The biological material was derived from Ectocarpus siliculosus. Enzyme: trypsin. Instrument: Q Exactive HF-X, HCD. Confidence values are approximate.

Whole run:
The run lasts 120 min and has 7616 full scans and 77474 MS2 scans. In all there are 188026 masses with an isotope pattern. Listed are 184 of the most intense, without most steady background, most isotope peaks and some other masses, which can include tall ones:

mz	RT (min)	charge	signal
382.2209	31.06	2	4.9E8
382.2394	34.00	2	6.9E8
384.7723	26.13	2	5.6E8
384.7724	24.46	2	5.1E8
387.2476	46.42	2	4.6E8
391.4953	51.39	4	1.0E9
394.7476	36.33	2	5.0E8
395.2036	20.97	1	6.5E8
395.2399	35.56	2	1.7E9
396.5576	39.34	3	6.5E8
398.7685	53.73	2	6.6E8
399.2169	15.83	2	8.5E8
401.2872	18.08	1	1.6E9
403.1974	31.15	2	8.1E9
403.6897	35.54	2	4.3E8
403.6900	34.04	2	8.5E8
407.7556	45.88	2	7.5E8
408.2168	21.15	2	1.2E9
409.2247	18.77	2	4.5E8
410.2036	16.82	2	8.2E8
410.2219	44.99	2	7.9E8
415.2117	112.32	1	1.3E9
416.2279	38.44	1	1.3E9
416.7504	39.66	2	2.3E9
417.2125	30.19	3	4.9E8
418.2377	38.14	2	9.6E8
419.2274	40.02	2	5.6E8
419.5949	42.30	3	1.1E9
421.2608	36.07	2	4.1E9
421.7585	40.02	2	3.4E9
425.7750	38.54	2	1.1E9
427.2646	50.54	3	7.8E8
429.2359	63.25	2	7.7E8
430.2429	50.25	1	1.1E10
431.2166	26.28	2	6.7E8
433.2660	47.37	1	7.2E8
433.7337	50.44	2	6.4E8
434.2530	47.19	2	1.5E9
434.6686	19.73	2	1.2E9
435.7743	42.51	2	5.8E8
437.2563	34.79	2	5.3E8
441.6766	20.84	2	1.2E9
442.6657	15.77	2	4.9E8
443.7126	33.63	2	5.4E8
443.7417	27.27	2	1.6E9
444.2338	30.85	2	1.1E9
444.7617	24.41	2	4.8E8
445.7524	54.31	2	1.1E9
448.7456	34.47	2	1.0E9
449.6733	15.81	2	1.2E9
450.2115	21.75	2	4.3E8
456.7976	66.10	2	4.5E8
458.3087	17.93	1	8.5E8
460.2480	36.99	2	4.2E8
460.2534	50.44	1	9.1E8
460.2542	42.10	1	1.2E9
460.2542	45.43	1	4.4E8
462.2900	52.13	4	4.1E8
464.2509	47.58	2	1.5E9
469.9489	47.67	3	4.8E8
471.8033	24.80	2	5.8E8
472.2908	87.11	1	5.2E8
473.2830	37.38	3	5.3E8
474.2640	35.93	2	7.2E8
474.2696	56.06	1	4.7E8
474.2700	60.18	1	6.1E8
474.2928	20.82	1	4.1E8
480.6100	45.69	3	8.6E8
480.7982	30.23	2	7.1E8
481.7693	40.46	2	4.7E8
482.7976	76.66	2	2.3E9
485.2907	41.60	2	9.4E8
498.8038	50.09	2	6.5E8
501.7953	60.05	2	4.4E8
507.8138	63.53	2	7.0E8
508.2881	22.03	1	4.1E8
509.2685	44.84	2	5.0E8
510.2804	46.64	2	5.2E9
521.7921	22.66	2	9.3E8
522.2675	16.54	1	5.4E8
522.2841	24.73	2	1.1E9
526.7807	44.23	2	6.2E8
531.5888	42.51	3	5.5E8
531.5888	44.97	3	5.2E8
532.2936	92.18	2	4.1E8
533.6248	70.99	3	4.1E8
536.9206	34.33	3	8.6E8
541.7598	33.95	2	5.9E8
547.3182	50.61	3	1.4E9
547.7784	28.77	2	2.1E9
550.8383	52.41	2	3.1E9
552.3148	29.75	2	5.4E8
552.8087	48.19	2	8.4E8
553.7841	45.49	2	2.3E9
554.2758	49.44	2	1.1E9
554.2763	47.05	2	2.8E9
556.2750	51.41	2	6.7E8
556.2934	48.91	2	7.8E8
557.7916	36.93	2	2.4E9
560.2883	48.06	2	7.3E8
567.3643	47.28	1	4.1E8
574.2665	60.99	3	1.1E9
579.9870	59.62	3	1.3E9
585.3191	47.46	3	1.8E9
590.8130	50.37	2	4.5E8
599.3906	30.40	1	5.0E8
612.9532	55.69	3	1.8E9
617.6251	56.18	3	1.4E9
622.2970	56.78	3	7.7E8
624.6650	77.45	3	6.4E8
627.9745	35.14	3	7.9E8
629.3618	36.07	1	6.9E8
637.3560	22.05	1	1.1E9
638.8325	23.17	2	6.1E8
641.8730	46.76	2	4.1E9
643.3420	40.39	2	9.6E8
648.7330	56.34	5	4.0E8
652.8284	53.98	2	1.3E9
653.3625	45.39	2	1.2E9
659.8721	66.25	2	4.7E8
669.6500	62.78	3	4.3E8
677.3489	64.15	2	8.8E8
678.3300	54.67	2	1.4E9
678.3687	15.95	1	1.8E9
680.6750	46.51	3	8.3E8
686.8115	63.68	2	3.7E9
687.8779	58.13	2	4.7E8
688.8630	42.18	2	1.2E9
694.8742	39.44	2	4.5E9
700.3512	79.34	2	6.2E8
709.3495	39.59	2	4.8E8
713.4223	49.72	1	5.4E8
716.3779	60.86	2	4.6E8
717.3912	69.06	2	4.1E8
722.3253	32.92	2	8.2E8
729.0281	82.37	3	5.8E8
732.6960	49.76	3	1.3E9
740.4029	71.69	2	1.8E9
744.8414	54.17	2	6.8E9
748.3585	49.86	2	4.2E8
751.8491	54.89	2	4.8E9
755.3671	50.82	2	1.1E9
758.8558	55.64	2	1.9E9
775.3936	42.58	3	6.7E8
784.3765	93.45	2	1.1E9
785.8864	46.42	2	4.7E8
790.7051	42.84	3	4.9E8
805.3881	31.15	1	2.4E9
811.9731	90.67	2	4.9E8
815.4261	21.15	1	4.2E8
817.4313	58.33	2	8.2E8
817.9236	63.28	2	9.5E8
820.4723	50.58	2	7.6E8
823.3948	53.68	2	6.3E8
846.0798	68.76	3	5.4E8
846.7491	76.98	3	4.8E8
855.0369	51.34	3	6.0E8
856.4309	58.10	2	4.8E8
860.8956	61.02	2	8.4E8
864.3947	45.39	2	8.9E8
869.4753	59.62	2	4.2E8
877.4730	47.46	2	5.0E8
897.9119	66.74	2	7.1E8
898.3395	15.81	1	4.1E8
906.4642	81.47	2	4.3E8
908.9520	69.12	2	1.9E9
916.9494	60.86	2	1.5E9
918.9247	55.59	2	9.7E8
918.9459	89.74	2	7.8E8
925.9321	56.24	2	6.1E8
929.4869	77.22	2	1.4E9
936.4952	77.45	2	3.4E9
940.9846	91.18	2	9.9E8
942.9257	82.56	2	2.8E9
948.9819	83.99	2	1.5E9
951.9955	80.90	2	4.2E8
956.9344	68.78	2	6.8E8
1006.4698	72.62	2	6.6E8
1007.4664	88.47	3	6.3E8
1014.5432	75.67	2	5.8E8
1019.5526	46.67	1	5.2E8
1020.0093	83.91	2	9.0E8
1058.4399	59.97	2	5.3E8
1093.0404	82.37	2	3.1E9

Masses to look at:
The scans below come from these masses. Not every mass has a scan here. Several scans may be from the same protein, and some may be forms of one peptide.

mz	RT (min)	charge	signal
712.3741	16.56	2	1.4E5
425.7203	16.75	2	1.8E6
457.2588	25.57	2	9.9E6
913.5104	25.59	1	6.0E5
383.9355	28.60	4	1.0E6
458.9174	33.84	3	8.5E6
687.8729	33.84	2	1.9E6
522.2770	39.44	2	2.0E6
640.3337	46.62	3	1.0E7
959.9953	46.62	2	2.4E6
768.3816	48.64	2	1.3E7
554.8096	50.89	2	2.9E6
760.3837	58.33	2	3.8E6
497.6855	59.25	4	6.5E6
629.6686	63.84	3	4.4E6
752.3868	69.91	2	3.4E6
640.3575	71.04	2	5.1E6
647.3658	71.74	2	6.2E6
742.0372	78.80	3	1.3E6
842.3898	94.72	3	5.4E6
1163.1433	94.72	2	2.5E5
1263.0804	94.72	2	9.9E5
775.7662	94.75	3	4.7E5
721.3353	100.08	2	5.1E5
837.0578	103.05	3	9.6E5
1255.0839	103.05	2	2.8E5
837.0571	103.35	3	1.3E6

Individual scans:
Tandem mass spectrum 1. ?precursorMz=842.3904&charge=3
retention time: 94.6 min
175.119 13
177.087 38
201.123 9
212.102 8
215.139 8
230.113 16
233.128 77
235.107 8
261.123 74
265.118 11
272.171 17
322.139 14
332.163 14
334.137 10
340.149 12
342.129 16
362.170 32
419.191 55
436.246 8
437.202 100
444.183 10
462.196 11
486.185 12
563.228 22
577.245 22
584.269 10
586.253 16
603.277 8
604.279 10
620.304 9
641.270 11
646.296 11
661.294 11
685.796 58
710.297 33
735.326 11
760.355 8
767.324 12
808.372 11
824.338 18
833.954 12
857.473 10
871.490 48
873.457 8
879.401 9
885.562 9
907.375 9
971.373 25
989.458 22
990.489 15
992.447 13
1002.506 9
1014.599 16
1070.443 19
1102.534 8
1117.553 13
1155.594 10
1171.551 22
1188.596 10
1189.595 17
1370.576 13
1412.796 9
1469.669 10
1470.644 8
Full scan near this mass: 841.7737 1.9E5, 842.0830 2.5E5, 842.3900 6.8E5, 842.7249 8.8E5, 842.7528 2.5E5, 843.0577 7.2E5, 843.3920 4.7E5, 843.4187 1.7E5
Suggested sequence: LAM[Oxidation]C[Carbamidomethyl]AFGGM[Oxidation]VTQAVLTNSGFPYTG [high]
Peaks accounted for: 177.087 [y2]; 340.149 [y3]; 437.202 [y4]; 584.269 [y5]; 332.163 [b3]; 563.228 [b5]; 710.297 [b6]; 767.324 [b7]; 824.338 [b8]; 971.373 [b9]; 1070.443 [b10]; 1370.576 [b13]; 1469.669 [b14]; 322.139 [y3-H2O]; 419.191 [y4-H2O]; 646.296 [b6-CH4SO]; 907.375 [b9-CH4SO]; 362.170 [int. PYT]

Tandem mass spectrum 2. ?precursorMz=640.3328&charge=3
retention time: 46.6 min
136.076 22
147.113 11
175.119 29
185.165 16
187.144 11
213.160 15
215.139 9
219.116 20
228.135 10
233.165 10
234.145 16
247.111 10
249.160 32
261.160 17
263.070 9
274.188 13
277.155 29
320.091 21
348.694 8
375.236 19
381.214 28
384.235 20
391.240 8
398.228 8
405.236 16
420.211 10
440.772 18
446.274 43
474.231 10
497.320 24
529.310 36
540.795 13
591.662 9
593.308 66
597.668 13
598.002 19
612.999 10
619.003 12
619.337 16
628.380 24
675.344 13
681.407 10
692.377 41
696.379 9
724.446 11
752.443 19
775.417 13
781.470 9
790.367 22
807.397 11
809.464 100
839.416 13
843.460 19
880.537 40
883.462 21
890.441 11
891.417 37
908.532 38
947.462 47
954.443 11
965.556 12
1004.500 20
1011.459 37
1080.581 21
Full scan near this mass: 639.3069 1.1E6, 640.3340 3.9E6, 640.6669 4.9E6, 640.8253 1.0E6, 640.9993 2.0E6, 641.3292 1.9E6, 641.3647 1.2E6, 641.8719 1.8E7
Suggested sequence: LNRLPSAGVGDM[Oxidation]VM[Oxidation]ATVR [high]
Peaks accounted for: 175.119 [y1]; 274.188 [y2]; 375.236 [y3]; 446.274 [y4]; 593.308 [y5]; 692.377 [y6]; 839.416 [y7]; 420.211 [y7++]; 954.443 [y8]; 1011.459 [y9]; 228.135 [b2]; 384.235 [b3]; 497.320 [b4]; 681.407 [b6]; 752.443 [b7]; 809.464 [b8]; 405.236 [b8++]; 908.532 [b9]; 965.556 [b10]; 1080.581 [b11]; 540.795 [b11++]; 529.310 [y5-CH4SO]; 628.380 [y6-CH4SO]; 675.344 [y6-NH3]; 775.417 [y7-CH4SO]; 890.441 [y8-CH4SO]; 947.462 [y9-CH4SO]; 724.446 [a7]; 781.470 [a8]; 880.537 [a9]; 619.003 [p-CH4SO+++]; 219.116 [int. M[Oxidation]V-CO]; 247.111 [int. M[Oxidation]V]; 263.070 [int. DM[Oxidation]]; 320.091 [int. GDM[Oxidation]]; 619.337 [p-CH4SO+++ iso1]

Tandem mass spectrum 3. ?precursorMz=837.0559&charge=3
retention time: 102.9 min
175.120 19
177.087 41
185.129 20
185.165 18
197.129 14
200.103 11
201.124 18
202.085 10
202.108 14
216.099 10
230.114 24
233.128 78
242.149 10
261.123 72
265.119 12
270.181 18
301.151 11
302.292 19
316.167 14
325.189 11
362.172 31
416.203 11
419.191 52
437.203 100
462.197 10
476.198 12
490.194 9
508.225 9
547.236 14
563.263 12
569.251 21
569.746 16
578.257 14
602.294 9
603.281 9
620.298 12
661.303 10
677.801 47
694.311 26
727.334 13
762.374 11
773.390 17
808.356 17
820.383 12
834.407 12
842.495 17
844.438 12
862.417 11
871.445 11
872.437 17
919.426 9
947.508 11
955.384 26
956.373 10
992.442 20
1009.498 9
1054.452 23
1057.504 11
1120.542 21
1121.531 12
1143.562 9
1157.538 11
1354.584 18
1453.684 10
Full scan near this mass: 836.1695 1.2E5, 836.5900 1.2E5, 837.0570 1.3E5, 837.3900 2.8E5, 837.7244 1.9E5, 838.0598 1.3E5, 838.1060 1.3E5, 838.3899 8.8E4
Relative to scan 1, this peptide measures about 16.00 Da lighter. Recurring here: scan 1's y2 and y4. Moved by the same mass: scan 1's b3 to 316.167, b5 to 547.236, b9 to 955.384, b10 to 1054.452, b13 to 1354.584.
Suggested sequence: LAMC[Carbamidomethyl]AFGGM[Oxidation]VTQAVLTNSGFPYTG [high]
Peaks accounted for: 177.087 [y2]; 437.203 [y4]; 185.129 [b2]; 316.167 [b3]; 476.198 [b4]; 547.236 [b5]; 694.311 [b6]; 808.356 [b8]; 955.384 [b9]; 1054.452 [b10]; 1354.584 [b13]; 1453.684 [b14]; 419.191 [y4-H2O]; 301.151 [int. TQA]; 362.172 [int. PYT]

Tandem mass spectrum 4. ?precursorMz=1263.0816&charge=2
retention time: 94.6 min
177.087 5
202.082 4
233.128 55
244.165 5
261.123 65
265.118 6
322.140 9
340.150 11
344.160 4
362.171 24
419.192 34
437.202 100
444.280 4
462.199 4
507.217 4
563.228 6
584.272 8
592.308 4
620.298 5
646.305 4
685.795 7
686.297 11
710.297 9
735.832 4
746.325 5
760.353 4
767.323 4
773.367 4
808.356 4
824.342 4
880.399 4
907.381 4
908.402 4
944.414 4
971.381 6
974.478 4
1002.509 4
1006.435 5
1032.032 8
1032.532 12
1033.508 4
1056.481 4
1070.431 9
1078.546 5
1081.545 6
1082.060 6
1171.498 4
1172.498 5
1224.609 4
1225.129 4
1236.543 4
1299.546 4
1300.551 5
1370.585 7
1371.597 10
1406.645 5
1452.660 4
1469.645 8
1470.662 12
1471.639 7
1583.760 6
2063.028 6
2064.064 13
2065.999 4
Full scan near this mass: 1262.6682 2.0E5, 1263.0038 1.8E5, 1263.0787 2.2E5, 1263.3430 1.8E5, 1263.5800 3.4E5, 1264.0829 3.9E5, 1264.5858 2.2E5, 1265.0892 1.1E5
Same neutral mass as scan 1, at another charge and at about the same time. Shared peaks include scan 1's b9, b10, b13, b14, y2, y3, y4 and y5.
Suggested sequence: LAM[Oxidation]C[Carbamidomethyl]AFGGM[Oxidation]VTQAVLTNSGFPYTG [high]
Peaks accounted for: 177.087 [y2]; 340.150 [y3]; 437.202 [y4]; 584.272 [y5]; 1056.481 [y10]; 563.228 [b5]; 710.297 [b6]; 767.323 [b7]; 824.342 [b8]; 971.381 [b9]; 1070.431 [b10]; 1171.498 [b11]; 1299.546 [b12]; 1370.585 [b13]; 1469.645 [b14]; 322.140 [y3-H2O]; 419.192 [y4-H2O]; 646.305 [b6-CH4SO]; 907.381 [b9-CH4SO]; 1452.660 [b14-NH3]; 344.160 [int. PYT-H2O]; 362.171 [int. PYT]; 1172.498 [b11 iso1]; 1300.551 [b12 iso1]; 1371.597 [b13 iso1]

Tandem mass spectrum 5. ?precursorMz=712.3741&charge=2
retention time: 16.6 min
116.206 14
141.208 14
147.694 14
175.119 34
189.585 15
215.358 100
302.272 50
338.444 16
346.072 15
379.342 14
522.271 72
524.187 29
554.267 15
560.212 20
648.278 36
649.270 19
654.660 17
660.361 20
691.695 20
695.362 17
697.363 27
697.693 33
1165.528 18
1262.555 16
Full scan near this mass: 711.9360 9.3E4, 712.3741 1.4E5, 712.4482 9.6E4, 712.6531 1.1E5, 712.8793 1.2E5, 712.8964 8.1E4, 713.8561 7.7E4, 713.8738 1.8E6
Suggested sequence: unassigned

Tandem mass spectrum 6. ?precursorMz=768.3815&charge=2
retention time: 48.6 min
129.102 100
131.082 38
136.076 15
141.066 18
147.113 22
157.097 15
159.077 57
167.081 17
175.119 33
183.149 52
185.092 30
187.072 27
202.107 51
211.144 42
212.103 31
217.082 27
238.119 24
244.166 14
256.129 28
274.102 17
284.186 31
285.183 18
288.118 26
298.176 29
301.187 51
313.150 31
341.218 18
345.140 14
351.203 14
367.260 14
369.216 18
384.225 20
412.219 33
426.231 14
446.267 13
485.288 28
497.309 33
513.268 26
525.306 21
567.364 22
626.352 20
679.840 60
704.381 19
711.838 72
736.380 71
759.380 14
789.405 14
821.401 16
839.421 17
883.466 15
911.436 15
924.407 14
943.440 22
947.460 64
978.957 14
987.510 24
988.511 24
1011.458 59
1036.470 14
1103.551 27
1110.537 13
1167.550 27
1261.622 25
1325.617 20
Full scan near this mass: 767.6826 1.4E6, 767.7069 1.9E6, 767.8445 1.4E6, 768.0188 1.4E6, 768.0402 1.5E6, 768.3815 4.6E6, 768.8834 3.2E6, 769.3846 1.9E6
Relative to scan 2, the neutral mass is about 383.23 Da lighter. Shared peaks include scan 2's y1, y4, y7 and y9. Moved by the same mass: that scan's b6 to 298.176 (b3 here), b7 to 369.216 (b4 here), b8 to 426.231 (b5 here), b9 to 525.306 (b6 here).
Suggested sequence: LPSAGVGDM[Oxidation]VM[Oxidation]ATVR [high]
Peaks accounted for: 175.119 [y1]; 446.267 [y4]; 839.421 [y7]; 1011.458 [y9]; 1110.537 [y10]; 1167.550 [y11]; 1325.617 [y13]; 711.838 [y14++]; 211.144 [b2]; 298.176 [b3]; 369.216 [b4]; 426.231 [b5]; 525.306 [b6]; 943.440 [b10]; 821.401 [y7-H2O]; 947.460 [y9-CH4SO]; 1103.551 [y11-CH4SO]; 1261.622 [y13-CH4SO]; 679.840 [y14-CH4SO++]; 351.203 [b4-H2O]; 183.149 [a2]; 341.218 [a4]; 497.309 [a6]; 736.380 [p-CH4SO++]; 759.380 [p-H2O++]; 238.119 [int. PSA-H2O]; 256.129 [int. PSA]; 313.150 [int. PSAG]; 412.219 [int. PSAGV]

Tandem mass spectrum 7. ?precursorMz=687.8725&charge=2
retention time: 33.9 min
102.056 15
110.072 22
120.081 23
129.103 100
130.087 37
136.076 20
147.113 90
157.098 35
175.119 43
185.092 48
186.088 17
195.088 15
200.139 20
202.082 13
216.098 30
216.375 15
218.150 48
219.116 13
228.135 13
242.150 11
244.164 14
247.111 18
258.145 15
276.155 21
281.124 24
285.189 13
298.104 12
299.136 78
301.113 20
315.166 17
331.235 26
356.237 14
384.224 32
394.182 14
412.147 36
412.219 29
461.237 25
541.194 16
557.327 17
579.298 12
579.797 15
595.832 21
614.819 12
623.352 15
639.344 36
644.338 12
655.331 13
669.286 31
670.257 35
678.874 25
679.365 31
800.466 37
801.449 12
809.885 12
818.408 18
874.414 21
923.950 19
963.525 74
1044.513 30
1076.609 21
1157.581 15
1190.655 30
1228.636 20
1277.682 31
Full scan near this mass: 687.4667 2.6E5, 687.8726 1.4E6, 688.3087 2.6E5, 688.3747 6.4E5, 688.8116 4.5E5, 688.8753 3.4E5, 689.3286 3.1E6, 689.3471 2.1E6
Suggested sequence: PSNLYSRPELAK [high]
Peaks accounted for: 147.113 [y1]; 218.150 [y2]; 331.235 [y3]; 557.327 [y5]; 800.466 [y7]; 963.525 [y8]; 1076.609 [y9]; 1190.655 [y10]; 595.832 [y10++]; 1277.682 [y11]; 639.344 [y11++]; 185.092 [b2]; 299.136 [b3]; 412.219 [b4]; 818.408 [b7]; 1044.513 [b9]; 1157.581 [b10]; 579.298 [b10++]; 1228.636 [b11]; 614.819 [b11++]; 129.103 [y1-H2O]; 130.087 [y1-NH3]; 200.139 [y2-H2O]; 281.124 [b3-H2O]; 157.098 [a2]; 384.224 [a4]; 678.874 [p-H2O++]; 679.365 [p-NH3++]; 202.082 [int. SN]; 228.135 [int. NL]; 315.166 [int. SNL]; 102.056 [imm. E]; 136.076 [imm. Y]; 579.797 [b10++ iso1]

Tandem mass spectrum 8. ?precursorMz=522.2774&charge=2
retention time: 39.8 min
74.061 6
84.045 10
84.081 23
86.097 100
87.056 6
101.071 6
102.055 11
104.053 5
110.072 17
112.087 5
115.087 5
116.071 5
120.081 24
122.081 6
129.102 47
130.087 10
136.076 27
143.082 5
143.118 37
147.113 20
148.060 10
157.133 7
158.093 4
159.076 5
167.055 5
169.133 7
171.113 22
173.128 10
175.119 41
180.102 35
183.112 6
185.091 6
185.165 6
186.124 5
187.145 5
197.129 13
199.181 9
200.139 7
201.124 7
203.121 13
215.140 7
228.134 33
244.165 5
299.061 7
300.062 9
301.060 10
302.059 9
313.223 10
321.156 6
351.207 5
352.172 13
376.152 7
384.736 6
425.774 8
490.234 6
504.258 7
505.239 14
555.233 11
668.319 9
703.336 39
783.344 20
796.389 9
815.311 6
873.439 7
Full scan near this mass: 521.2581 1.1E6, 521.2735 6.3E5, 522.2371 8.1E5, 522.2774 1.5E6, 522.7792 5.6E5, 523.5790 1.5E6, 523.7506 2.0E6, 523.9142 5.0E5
Suggested sequence: GIGLPSDTQR [fairly high]
Peaks accounted for: 175.119 [y1]; 703.336 [y6]; 352.172 [y6++]; 873.439 [y8]; 171.113 [b2]; 228.134 [b3]; 158.093 [y1-NH3]; 143.118 [a2]; 200.139 [a3]; 74.061 [imm. T]; 84.045 [imm. Q-NH3]; 86.097 [imm. L/I]; 101.071 [imm. Q]; 112.087 [imm. R-NH3]

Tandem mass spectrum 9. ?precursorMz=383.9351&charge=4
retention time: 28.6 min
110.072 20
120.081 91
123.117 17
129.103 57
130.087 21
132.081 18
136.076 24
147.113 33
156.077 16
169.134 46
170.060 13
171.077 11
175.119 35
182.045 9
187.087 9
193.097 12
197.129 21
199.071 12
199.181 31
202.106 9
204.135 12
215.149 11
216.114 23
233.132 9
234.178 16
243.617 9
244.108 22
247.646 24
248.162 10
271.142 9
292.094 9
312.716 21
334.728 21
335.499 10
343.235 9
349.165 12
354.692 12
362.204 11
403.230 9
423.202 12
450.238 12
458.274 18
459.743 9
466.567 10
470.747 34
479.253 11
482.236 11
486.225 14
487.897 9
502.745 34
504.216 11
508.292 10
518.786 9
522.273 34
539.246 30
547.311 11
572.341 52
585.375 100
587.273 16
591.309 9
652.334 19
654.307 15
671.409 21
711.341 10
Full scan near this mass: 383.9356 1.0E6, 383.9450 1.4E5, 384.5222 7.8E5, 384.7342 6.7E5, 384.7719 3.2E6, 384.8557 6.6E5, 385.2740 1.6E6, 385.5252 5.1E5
Suggested sequence: ADM[Oxidation]ELKEITHC[Propionamide]R [low]
Peaks accounted for: 175.119 [y1]; 349.165 [y2]; 486.225 [y3]; 243.617 [y3++]; 587.273 [y4]; 479.253 [y7++]; 487.897 [y11+++]; 591.309 [y9-H2O++]; 110.072 [imm. H]

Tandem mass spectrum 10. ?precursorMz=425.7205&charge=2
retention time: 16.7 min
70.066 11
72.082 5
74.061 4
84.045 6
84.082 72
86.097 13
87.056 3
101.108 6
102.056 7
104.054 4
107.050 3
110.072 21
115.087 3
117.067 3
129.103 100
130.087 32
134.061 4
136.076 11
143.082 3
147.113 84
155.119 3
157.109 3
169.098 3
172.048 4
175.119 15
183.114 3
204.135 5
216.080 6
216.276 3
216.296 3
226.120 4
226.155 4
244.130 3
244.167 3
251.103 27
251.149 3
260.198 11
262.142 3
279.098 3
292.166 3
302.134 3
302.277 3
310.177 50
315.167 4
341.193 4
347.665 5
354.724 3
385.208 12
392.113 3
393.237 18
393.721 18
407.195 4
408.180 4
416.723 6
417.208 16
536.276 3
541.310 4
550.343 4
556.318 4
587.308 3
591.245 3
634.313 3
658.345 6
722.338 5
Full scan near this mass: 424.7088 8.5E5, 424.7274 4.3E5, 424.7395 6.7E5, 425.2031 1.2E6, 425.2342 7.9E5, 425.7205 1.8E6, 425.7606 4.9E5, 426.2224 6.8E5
Suggested sequence: KADM[Oxidation]ELK [high]
Peaks accounted for: 147.113 [y1]; 260.198 [y2]; 536.276 [y4]; 722.338 [y6]; 315.167 [b3]; 591.245 [b5]; 129.103 [y1-H2O]; 130.087 [y1-NH3]; 587.308 [y5-CH4SO]; 658.345 [y6-CH4SO]; 183.114 [b2-NH3]; 101.108 [a1]; 393.721 [p-CH4SO++]; 417.208 [p-NH3++]; 392.113 [int. DM[Oxidation]E]; 84.045 [imm. E-H2O]; 84.082 [imm. K-NH3]; 86.097 [imm. L/I]; 102.056 [imm. E]; 104.054 [imm. M]

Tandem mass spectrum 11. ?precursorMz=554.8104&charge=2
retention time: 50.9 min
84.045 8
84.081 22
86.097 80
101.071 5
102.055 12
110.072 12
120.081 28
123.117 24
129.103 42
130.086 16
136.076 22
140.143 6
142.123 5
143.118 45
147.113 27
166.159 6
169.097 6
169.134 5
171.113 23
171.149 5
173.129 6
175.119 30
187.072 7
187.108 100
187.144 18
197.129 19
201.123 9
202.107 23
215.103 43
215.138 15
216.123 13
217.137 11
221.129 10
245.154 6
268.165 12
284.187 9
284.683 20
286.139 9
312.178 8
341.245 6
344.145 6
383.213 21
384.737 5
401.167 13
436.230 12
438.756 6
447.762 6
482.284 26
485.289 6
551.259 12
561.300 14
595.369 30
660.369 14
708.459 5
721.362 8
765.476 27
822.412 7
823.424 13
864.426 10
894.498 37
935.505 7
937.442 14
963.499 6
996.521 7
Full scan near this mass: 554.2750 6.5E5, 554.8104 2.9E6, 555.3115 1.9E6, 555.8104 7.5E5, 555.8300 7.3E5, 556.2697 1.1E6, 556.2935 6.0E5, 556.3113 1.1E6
Suggested sequence: DVEGLLVAHR [high]
Peaks accounted for: 175.119 [y1]; 312.178 [y2]; 383.213 [y3]; 482.284 [y4]; 595.369 [y5]; 708.459 [y6]; 765.476 [y7]; 447.762 [y8++]; 215.103 [b2]; 344.145 [b3]; 401.167 [b4]; 438.756 [y8-H2O++]; 187.108 [a2]; 143.118 [int. GL-CO]; 171.113 [int. GL]; 187.072 [int. EG]; 286.139 [int. VEG]; 84.045 [imm. E-H2O]; 86.097 [imm. L/I]; 102.055 [imm. E]; 110.072 [imm. H]

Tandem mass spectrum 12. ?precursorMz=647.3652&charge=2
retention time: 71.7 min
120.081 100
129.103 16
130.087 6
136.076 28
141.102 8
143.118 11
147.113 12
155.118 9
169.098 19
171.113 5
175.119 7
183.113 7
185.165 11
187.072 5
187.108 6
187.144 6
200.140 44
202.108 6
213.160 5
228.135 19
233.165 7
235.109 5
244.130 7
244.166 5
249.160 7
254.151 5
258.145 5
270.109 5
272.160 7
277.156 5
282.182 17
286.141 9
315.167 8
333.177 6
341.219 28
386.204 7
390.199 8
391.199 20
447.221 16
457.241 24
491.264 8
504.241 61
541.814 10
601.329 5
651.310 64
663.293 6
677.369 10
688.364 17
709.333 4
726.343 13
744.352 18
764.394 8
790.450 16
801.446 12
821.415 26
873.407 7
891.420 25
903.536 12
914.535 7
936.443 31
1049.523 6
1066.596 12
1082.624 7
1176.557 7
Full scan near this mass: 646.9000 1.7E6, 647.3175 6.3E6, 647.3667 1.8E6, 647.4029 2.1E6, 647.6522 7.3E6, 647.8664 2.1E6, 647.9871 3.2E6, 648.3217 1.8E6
Suggested sequence: NLYIISVC[Propionamide]GIK [medium]
Peaks accounted for: 147.113 [y1]; 491.264 [y4]; 677.369 [y6]; 790.450 [y7]; 903.536 [y8]; 1066.596 [y9]; 228.135 [b2]; 391.199 [b3]; 129.103 [y1-H2O]; 130.087 [y1-NH3]; 200.140 [a2]; 136.076 [imm. Y]

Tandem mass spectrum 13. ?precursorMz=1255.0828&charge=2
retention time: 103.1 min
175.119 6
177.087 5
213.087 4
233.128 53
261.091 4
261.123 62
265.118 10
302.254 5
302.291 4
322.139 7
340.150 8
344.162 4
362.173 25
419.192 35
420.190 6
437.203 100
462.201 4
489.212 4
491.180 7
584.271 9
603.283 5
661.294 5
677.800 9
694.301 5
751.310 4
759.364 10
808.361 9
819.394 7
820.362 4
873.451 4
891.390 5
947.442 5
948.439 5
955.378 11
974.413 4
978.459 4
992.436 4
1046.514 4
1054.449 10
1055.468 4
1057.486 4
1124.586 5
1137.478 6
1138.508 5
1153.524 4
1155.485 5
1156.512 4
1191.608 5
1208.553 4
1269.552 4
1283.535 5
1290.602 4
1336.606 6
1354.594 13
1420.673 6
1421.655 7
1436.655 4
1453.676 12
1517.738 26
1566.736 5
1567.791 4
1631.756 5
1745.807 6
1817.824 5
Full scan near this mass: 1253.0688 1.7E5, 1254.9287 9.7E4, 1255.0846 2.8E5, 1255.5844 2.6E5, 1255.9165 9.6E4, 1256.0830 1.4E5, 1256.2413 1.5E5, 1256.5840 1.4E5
The same neutral mass as scan 3, at another charge and at about the same time. Shared peaks include that scan's b6, b8, b9, b10, b13, b14, y2 and y4.
Suggested sequence: LAMC[Carbamidomethyl]AFGGM[Oxidation]VTQAVLTNSGFPYTG [high]
Peaks accounted for: 177.087 [y2]; 340.150 [y3]; 437.203 [y4]; 584.271 [y5]; 694.301 [b6]; 808.361 [b8]; 955.378 [b9]; 1054.449 [b10]; 1155.485 [b11]; 1283.535 [b12]; 1354.594 [b13]; 1453.676 [b14]; 1566.736 [b15]; 322.139 [y3-H2O]; 419.192 [y4-H2O]; 1137.478 [b11-H2O]; 1290.602 [b13-CH4SO]; 1336.606 [b13-H2O]; 1436.655 [b14-NH3]; 233.128 [int. PY-CO]; 261.123 [int. PY]; 265.118 [int. YT]; 344.162 [int. PYT-H2O]; 362.173 [int. PYT]

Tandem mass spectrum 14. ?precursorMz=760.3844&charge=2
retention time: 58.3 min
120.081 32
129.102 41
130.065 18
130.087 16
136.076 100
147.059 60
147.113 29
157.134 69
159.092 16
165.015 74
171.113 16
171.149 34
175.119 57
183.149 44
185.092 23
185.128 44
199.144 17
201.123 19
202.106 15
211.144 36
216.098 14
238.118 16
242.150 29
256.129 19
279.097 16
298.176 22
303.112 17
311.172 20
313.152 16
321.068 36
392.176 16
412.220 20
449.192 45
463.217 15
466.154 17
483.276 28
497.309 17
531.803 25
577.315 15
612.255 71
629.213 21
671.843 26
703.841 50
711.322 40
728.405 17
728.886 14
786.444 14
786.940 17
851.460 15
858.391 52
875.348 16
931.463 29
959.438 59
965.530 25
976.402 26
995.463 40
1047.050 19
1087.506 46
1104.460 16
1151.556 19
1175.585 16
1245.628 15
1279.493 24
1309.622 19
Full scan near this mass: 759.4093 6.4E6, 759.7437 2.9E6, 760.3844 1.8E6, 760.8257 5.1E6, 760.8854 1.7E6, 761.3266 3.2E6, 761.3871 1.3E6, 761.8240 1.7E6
Compared with scan 6, the neutral mass is about 15.99 Da lighter. The peaks in common include scan 6's b2, b3 and y1. Moved by the same mass, divided by the ion's charge: that scan's y9 to 995.463, y11 to 1151.556, y13 to 1309.622, y14++ to 703.841.
Suggested sequence: LPSAGVGDM[Oxidation]VMATVR [fairly high]
Peaks accounted for: 175.119 [y1]; 577.315 [y5]; 995.463 [y9]; 1151.556 [y11]; 1309.622 [y13]; 703.841 [y14++]; 211.144 [b2]; 298.176 [b3]; 931.463 [y9-CH4SO]; 1245.628 [y13-CH4SO]; 671.843 [y14-CH4SO++]; 183.149 [a2]

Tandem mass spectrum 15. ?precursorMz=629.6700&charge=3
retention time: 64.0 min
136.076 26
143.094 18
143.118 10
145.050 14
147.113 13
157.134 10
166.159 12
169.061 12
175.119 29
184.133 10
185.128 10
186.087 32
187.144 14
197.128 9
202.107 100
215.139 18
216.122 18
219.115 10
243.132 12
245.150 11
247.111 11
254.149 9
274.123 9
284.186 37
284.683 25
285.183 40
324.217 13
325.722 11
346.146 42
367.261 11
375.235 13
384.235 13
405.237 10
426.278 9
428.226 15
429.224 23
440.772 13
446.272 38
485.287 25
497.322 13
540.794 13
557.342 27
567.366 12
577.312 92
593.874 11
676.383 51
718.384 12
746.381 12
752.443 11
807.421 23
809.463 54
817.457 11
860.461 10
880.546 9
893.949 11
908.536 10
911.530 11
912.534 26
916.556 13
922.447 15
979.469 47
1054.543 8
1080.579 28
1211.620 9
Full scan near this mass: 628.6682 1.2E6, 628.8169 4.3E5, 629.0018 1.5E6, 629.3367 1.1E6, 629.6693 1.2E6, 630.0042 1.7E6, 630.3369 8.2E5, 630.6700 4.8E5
Against scan 2, the neutral mass is about 31.99 Da lighter. The peaks in common include scan 2's b8, b8++, b9, b11, b11++, y1, y3 and y4. Shifted by that mass: that scan's y7 to 807.421, y8 to 922.447, y9 to 979.469.
Suggested sequence: LNRLPSAGVGDMVMATVR [high]
Peaks accounted for: 175.119 [y1]; 375.235 [y3]; 446.272 [y4]; 577.312 [y5]; 676.383 [y6]; 807.421 [y7]; 922.447 [y8]; 979.469 [y9]; 384.235 [b3]; 497.322 [b4]; 752.443 [b7]; 809.463 [b8]; 405.237 [b8++]; 908.536 [b9]; 1080.579 [b11]; 540.794 [b11++]; 1211.620 [b12]; 346.146 [int. DMV]

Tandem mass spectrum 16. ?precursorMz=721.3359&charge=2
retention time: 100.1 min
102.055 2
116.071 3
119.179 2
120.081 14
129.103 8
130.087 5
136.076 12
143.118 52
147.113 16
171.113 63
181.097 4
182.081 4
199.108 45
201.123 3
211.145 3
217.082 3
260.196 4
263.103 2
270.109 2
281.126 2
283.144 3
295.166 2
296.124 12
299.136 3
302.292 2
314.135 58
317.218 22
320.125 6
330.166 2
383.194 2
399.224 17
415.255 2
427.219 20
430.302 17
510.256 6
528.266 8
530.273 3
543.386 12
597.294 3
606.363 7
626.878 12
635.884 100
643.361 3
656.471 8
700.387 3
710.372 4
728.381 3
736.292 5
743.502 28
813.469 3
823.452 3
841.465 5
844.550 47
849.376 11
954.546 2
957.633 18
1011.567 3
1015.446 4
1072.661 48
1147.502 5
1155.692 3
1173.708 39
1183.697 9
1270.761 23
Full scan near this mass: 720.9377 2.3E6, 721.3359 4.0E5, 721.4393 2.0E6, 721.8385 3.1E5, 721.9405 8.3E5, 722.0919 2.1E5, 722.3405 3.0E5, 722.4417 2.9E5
Suggested sequence: IPGDFGFDPSNLY [medium]
Peaks accounted for: 182.081 [y1]; 295.166 [y2]; 211.145 [b2]; 383.194 [b4]; 849.376 [b8]; 1147.502 [b11]; 1015.446 [b10-H2O]; 120.081 [imm. F]; 136.076 [imm. Y]

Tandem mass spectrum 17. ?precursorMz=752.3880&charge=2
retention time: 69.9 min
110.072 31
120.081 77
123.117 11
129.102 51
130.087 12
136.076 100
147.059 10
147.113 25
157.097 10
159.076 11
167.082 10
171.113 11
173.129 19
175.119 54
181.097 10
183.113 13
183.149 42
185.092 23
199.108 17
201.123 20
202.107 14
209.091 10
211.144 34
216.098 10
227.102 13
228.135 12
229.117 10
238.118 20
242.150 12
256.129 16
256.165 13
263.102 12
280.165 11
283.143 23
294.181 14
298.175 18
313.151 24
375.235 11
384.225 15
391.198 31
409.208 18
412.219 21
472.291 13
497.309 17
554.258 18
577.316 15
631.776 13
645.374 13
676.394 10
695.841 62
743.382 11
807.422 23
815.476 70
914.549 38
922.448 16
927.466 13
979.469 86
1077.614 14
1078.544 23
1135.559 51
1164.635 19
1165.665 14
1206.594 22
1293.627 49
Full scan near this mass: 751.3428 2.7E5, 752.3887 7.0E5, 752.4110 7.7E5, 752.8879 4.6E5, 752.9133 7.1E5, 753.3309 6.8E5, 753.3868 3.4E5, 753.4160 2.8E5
Against scan 14, the neutral mass is about 15.99 Da lighter. The peaks in common include that scan's b2, b3, y1 and y5. Moved by the same mass, divided by the ion's charge: scan 14's y9 to 979.469, y11 to 1135.559, y13 to 1293.627, y14++ to 695.841.
Suggested sequence: LPSAGVGDMVMATVR [high]
Peaks accounted for: 175.119 [y1]; 375.235 [y3]; 577.316 [y5]; 807.422 [y7]; 922.448 [y8]; 979.469 [y9]; 1078.544 [y10]; 1135.559 [y11]; 1206.594 [y12]; 1293.627 [y13]; 695.841 [y14++]; 211.144 [b2]; 298.175 [b3]; 927.466 [b10]; 280.165 [b3-H2O]; 183.149 [a2]; 743.382 [p-H2O++]; 216.098 [int. SAG]; 228.135 [int. AGV]; 238.118 [int. PSA-H2O]; 256.129 [int. PSA]; 313.151 [int. PSAG]; 412.219 [int. PSAGV]

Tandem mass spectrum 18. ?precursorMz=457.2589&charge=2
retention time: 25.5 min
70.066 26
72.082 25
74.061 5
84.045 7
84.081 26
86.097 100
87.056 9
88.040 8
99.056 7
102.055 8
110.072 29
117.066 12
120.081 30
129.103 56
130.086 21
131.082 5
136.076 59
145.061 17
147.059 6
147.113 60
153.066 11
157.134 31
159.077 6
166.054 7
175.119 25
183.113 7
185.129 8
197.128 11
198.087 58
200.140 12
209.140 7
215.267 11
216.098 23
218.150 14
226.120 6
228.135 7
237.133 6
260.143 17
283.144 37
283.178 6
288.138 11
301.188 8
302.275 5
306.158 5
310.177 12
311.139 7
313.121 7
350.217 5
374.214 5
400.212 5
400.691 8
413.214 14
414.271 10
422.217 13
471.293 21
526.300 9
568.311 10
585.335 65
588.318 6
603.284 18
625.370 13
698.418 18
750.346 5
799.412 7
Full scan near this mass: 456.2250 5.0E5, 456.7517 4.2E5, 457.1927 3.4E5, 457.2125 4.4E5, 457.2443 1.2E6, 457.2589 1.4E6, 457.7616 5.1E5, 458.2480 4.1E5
Suggested sequence: GSAINGPVAK [high]
Peaks accounted for: 147.113 [y1]; 218.150 [y2]; 414.271 [y4]; 471.293 [y5]; 585.335 [y6]; 698.418 [y7]; 145.061 [b2]; 216.098 [b3]; 129.103 [y1-H2O]; 130.086 [y1-NH3]; 200.140 [y2-H2O]; 568.311 [y6-NH3]; 198.087 [b3-H2O]; 117.066 [a2]; 131.082 [int. SA-CO]; 157.134 [int. AI-CO]; 159.077 [int. SA]; 185.129 [int. AI]; 197.128 [int. PV]; 228.135 [int. IN]; 70.066 [imm. P]; 72.082 [imm. V]; 84.081 [imm. K-NH3]; 86.097 [imm. L/I]; 87.056 [imm. N]

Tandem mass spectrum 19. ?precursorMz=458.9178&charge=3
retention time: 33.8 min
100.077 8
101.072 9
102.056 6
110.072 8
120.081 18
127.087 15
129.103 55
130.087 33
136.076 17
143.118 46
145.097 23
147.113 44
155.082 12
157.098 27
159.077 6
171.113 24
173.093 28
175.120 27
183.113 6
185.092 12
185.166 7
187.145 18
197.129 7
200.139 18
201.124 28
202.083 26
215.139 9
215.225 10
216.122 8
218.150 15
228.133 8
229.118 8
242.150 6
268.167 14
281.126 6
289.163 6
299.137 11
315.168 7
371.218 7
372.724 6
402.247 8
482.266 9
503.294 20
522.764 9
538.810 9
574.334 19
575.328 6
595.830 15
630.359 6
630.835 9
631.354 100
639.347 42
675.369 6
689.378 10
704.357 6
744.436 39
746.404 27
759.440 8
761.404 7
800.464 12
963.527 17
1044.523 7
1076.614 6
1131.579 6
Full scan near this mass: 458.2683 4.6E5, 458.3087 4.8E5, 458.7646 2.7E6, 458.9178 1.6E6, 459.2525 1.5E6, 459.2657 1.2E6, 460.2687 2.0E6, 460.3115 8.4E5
The same neutral mass as scan 7, at another charge and at about the same time. Recurring here: that scan's b9, y1, y2, y7, y8, y9, y10++ and y11++.
Suggested sequence: PSNLYSRPELAK [high]
Peaks accounted for: 147.113 [y1]; 218.150 [y2]; 800.464 [y7]; 963.527 [y8]; 482.266 [y8++]; 1076.614 [y9]; 538.810 [y9++]; 595.830 [y10++]; 639.347 [y11++]; 185.092 [b2]; 299.137 [b3]; 1044.523 [b9]; 522.764 [b9++]; 129.103 [y1-H2O]; 130.087 [y1-NH3]; 200.139 [y2-H2O]; 201.124 [y2-NH3]; 630.835 [y11-NH3++]; 281.126 [b3-H2O]; 157.098 [a2]; 315.168 [int. SNL]; 102.056 [imm. E]; 136.076 [imm. Y]

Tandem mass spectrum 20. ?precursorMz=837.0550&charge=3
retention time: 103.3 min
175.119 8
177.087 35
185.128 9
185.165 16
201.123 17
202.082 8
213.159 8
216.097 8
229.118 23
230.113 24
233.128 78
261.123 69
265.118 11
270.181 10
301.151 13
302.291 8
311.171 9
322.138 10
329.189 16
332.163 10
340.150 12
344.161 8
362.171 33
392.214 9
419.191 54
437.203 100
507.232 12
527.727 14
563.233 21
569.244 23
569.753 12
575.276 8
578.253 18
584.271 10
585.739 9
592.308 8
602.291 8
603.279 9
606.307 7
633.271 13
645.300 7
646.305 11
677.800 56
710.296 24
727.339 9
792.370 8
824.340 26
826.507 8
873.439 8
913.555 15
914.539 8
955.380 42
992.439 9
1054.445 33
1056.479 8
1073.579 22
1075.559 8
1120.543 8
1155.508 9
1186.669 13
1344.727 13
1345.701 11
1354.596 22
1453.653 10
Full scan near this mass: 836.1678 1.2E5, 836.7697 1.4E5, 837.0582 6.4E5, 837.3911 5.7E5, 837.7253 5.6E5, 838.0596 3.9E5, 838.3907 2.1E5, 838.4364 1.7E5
The same precursor as scan 3 and at about the same time. A modification may sit on another residue here, which would move the fragments between the two sites. Recurring here: that scan's b2, b9, b10, b13, b14, y2 and y4.
Suggested sequence: LAM[Oxidation]C[Carbamidomethyl]AFGGMVTQAVLTNSGFPYTG [high]
Peaks accounted for: 177.087 [y2]; 340.150 [y3]; 437.203 [y4]; 584.271 [y5]; 185.128 [b2]; 332.163 [b3]; 563.233 [b5]; 710.296 [b6]; 824.340 [b8]; 955.380 [b9]; 1054.445 [b10]; 1155.508 [b11]; 1354.596 [b13]; 1453.653 [b14]; 322.138 [y3-H2O]; 419.191 [y4-H2O]; 646.305 [b6-CH4SO]; 301.151 [int. TQA]; 344.161 [int. PYT-H2O]; 362.171 [int. PYT]

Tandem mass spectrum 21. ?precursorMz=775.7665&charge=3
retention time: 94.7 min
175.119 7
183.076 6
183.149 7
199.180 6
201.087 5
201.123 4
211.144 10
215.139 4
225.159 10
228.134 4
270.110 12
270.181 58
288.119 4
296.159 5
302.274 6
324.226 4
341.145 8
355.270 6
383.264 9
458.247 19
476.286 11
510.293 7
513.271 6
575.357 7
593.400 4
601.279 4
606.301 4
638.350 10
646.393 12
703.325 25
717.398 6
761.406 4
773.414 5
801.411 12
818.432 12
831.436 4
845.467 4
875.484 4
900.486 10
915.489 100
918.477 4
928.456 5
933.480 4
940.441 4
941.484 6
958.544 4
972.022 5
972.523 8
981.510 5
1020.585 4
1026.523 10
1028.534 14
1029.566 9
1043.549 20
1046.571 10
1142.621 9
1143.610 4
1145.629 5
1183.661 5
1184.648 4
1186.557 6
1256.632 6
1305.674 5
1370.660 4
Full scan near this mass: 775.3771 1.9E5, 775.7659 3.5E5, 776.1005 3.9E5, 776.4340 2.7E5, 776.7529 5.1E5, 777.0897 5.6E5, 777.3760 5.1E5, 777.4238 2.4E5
Suggested sequence: GVLIPLLGEQYVQPGDAVTLSR [high]
Peaks accounted for: 175.119 [y1]; 476.286 [y4]; 575.357 [y5]; 646.393 [y6]; 761.406 [y7]; 818.432 [y8]; 915.489 [y9]; 458.247 [y9++]; 1043.549 [y10]; 1142.621 [y11]; 1305.674 [y12]; 972.022 [y18++]; 270.181 [b3]; 383.264 [b4]; 593.400 [b6]; 1183.661 [b11]; 801.411 [y8-NH3]; 1026.523 [y10-NH3]; 513.271 [y10-H2O++]; 355.270 [a4]; 183.149 [int. IP-CO]; 201.123 [int. VT]; 211.144 [int. IP]; 215.139 [int. TL]; 228.134 [int. VQ]; 270.110 [int. PGD]; 324.226 [int. LIP]; 341.145 [int. PGDA]; 510.293 [int. PLLGE]; 638.350 [int. PLLGEQ]; 972.523 [y18++ iso1]

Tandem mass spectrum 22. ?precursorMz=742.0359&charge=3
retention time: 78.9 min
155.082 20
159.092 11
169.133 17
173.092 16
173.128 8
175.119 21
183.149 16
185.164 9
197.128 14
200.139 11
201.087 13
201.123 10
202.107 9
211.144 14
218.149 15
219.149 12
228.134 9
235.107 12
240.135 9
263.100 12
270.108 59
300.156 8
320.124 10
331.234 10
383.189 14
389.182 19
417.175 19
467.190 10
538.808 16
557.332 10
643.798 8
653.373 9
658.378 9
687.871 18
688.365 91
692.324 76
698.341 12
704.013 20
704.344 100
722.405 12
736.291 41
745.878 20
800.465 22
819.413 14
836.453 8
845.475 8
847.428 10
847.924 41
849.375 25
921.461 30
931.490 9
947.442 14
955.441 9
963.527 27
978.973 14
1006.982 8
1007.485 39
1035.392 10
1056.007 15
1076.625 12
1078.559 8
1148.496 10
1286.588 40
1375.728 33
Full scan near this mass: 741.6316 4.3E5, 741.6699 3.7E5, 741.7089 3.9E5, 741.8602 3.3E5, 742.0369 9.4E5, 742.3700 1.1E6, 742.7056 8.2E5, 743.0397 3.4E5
Against scan 19, this peptide measures about 849.35 Da heavier. Shared peaks include scan 19's y2, y7, y8, y9 and y9++. Moved by the same mass, divided by the ion's charge: that scan's b3 to 1148.496 (b11 here), b9++ to 947.442 (b17++ here).
Suggested sequence: IPGDFGFDPSN[Deamidated]LYSRPELAK [high]
Peaks accounted for: 218.149 [y2]; 331.234 [y3]; 557.332 [y5]; 800.465 [y7]; 963.527 [y8]; 1076.625 [y9]; 538.808 [y9++]; 1375.728 [y12]; 688.365 [y12++]; 745.878 [y13++]; 819.413 [y14++]; 847.924 [y15++]; 921.461 [y16++]; 978.973 [y17++]; 1007.485 [y18++]; 1056.007 [y19++]; 704.344 [y19+++]; 211.144 [b2]; 383.189 [b4]; 849.375 [b8]; 1148.496 [b11]; 947.442 [b17++]; 200.139 [y2-H2O]; 201.123 [y2-NH3]; 183.149 [a2]; 155.082 [int. PG]; 270.108 [int. PGD]; 320.124 [int. GDF]; 417.175 [int. PGDF]; 467.190 [int. DFGF]

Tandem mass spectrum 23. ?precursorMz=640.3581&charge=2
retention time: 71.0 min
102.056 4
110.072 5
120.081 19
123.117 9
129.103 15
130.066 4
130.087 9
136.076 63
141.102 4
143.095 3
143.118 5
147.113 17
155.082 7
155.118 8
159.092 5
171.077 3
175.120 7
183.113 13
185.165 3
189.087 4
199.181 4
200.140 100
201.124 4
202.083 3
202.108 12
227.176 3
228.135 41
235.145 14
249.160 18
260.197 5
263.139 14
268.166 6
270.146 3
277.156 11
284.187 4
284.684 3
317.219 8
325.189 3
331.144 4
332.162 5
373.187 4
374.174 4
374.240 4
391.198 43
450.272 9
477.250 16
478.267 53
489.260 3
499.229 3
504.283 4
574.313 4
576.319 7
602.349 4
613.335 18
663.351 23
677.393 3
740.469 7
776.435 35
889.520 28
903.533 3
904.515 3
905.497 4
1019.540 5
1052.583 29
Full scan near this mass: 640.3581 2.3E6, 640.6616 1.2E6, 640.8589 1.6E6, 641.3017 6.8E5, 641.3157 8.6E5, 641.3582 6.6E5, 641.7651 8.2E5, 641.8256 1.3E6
Suggested sequence: NLYIISVC[Carbamidomethyl]GIK [high]
Peaks accounted for: 147.113 [y1]; 260.197 [y2]; 317.219 [y3]; 477.250 [y4]; 576.319 [y5]; 663.351 [y6]; 776.435 [y7]; 889.520 [y8]; 1052.583 [y9]; 228.135 [b2]; 391.198 [b3]; 504.283 [b4]; 129.103 [y1-H2O]; 130.087 [y1-NH3]; 373.187 [b3-H2O]; 374.174 [b3-NH3]; 200.140 [a2]; 183.113 [int. IS-H2O]; 199.181 [int. II-CO]; 201.124 [int. IS]; 227.176 [int. II]; 249.160 [int. LY-CO]; 277.156 [int. LY]; 331.144 [int. C[Carbamidomethyl]GI]; 136.076 [imm. Y]

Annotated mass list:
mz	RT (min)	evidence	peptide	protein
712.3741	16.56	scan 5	unlabelled	-
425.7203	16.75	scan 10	KADM[Oxidation]ELK	LHCP34
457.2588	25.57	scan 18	GSAINGPVAK	60S ribosomal protein L23 (D8LGN4)
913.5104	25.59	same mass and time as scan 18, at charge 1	GSAINGPVAK	60S ribosomal protein L23 (D8LGN4)
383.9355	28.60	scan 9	ADM[Oxidation]ELKEITHC[Propionamide]R (only a guess)	LHCP34, if the peptide is right
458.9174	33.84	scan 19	PSNLYSRPELAK	LHCP34
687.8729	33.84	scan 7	PSNLYSRPELAK	LHCP34
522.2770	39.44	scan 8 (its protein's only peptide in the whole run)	GIGLPSDTQR	Uncharacterized protein (D7FZY5) (rests on one peptide)
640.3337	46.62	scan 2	LNRLPSAGVGDM[Oxidation]VM[Oxidation]ATVR	60S ribosomal protein L23 (D8LGN4)
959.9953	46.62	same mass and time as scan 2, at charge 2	LNRLPSAGVGDM[Oxidation]VM[Oxidation]ATVR	60S ribosomal protein L23 (D8LGN4)
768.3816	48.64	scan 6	LPSAGVGDM[Oxidation]VM[Oxidation]ATVR	60S ribosomal protein L23 (D8LGN4)
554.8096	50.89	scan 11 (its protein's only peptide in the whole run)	DVEGLLVAHR	Rho-GAP domain-containing protein (D8LSI7) (rests on one peptide)
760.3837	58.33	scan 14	LPSAGVGDM[Oxidation]VMATVR	60S ribosomal protein L23 (D8LGN4)
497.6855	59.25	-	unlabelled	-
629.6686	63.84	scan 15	LNRLPSAGVGDMVMATVR	60S ribosomal protein L23 (D8LGN4)
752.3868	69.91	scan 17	LPSAGVGDMVMATVR	60S ribosomal protein L23 (D8LGN4)
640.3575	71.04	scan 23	NLYIISVC[Carbamidomethyl]GIK	60S ribosomal protein L23 (D8LGN4)
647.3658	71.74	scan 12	NLYIISVC[Propionamide]GIK (uncertain)	60S ribosomal protein L23 (D8LGN4), if the peptide is right
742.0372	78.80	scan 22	IPGDFGFDPSN[Deamidated]LYSRPELAK	LHCP34
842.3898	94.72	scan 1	LAM[Oxidation]C[Carbamidomethyl]AFGGM[Oxidation]VTQAVLTNSGFPYTG	LHCP34
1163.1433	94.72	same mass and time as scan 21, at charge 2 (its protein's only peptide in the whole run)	GVLIPLLGEQYVQPGDAVTLSR	Inositol-pentakisphosphate 2-kinase (D8LHV4) (rests on one peptide)
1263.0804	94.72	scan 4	LAM[Oxidation]C[Carbamidomethyl]AFGGM[Oxidation]VTQAVLTNSGFPYTG	LHCP34
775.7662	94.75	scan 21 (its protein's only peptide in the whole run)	GVLIPLLGEQYVQPGDAVTLSR	Inositol-pentakisphosphate 2-kinase (D8LHV4) (rests on one peptide)
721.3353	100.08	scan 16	IPGDFGFDPSNLY (uncertain)	LHCP34, if the peptide is right
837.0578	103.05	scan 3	LAMC[Carbamidomethyl]AFGGM[Oxidation]VTQAVLTNSGFPYTG	LHCP34
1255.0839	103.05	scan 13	LAMC[Carbamidomethyl]AFGGM[Oxidation]VTQAVLTNSGFPYTG	LHCP34
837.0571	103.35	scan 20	LAM[Oxidation]C[Carbamidomethyl]AFGGMVTQAVLTNSGFPYTG	LHCP34

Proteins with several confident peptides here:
- Scans 1, 3, 4, 7, 10, 13, 19, 20 and 22: 4 peptides of Light harvesting complex protein (LHCP34, D7FWB9). These scans cover residues 154-173, 175-181 and 188-211 of its 211 residues. Scans 9 and 16 may belong here too.
- Scans 2, 6, 14, 15, 17, 18 and 23: 4 peptides of 60S ribosomal protein L23 (Esi_0174_0048, D8LGN4). These scans cover residues 36-46, 49-66 and 114-123 of its 140 residues. Scan 12 may belong here too.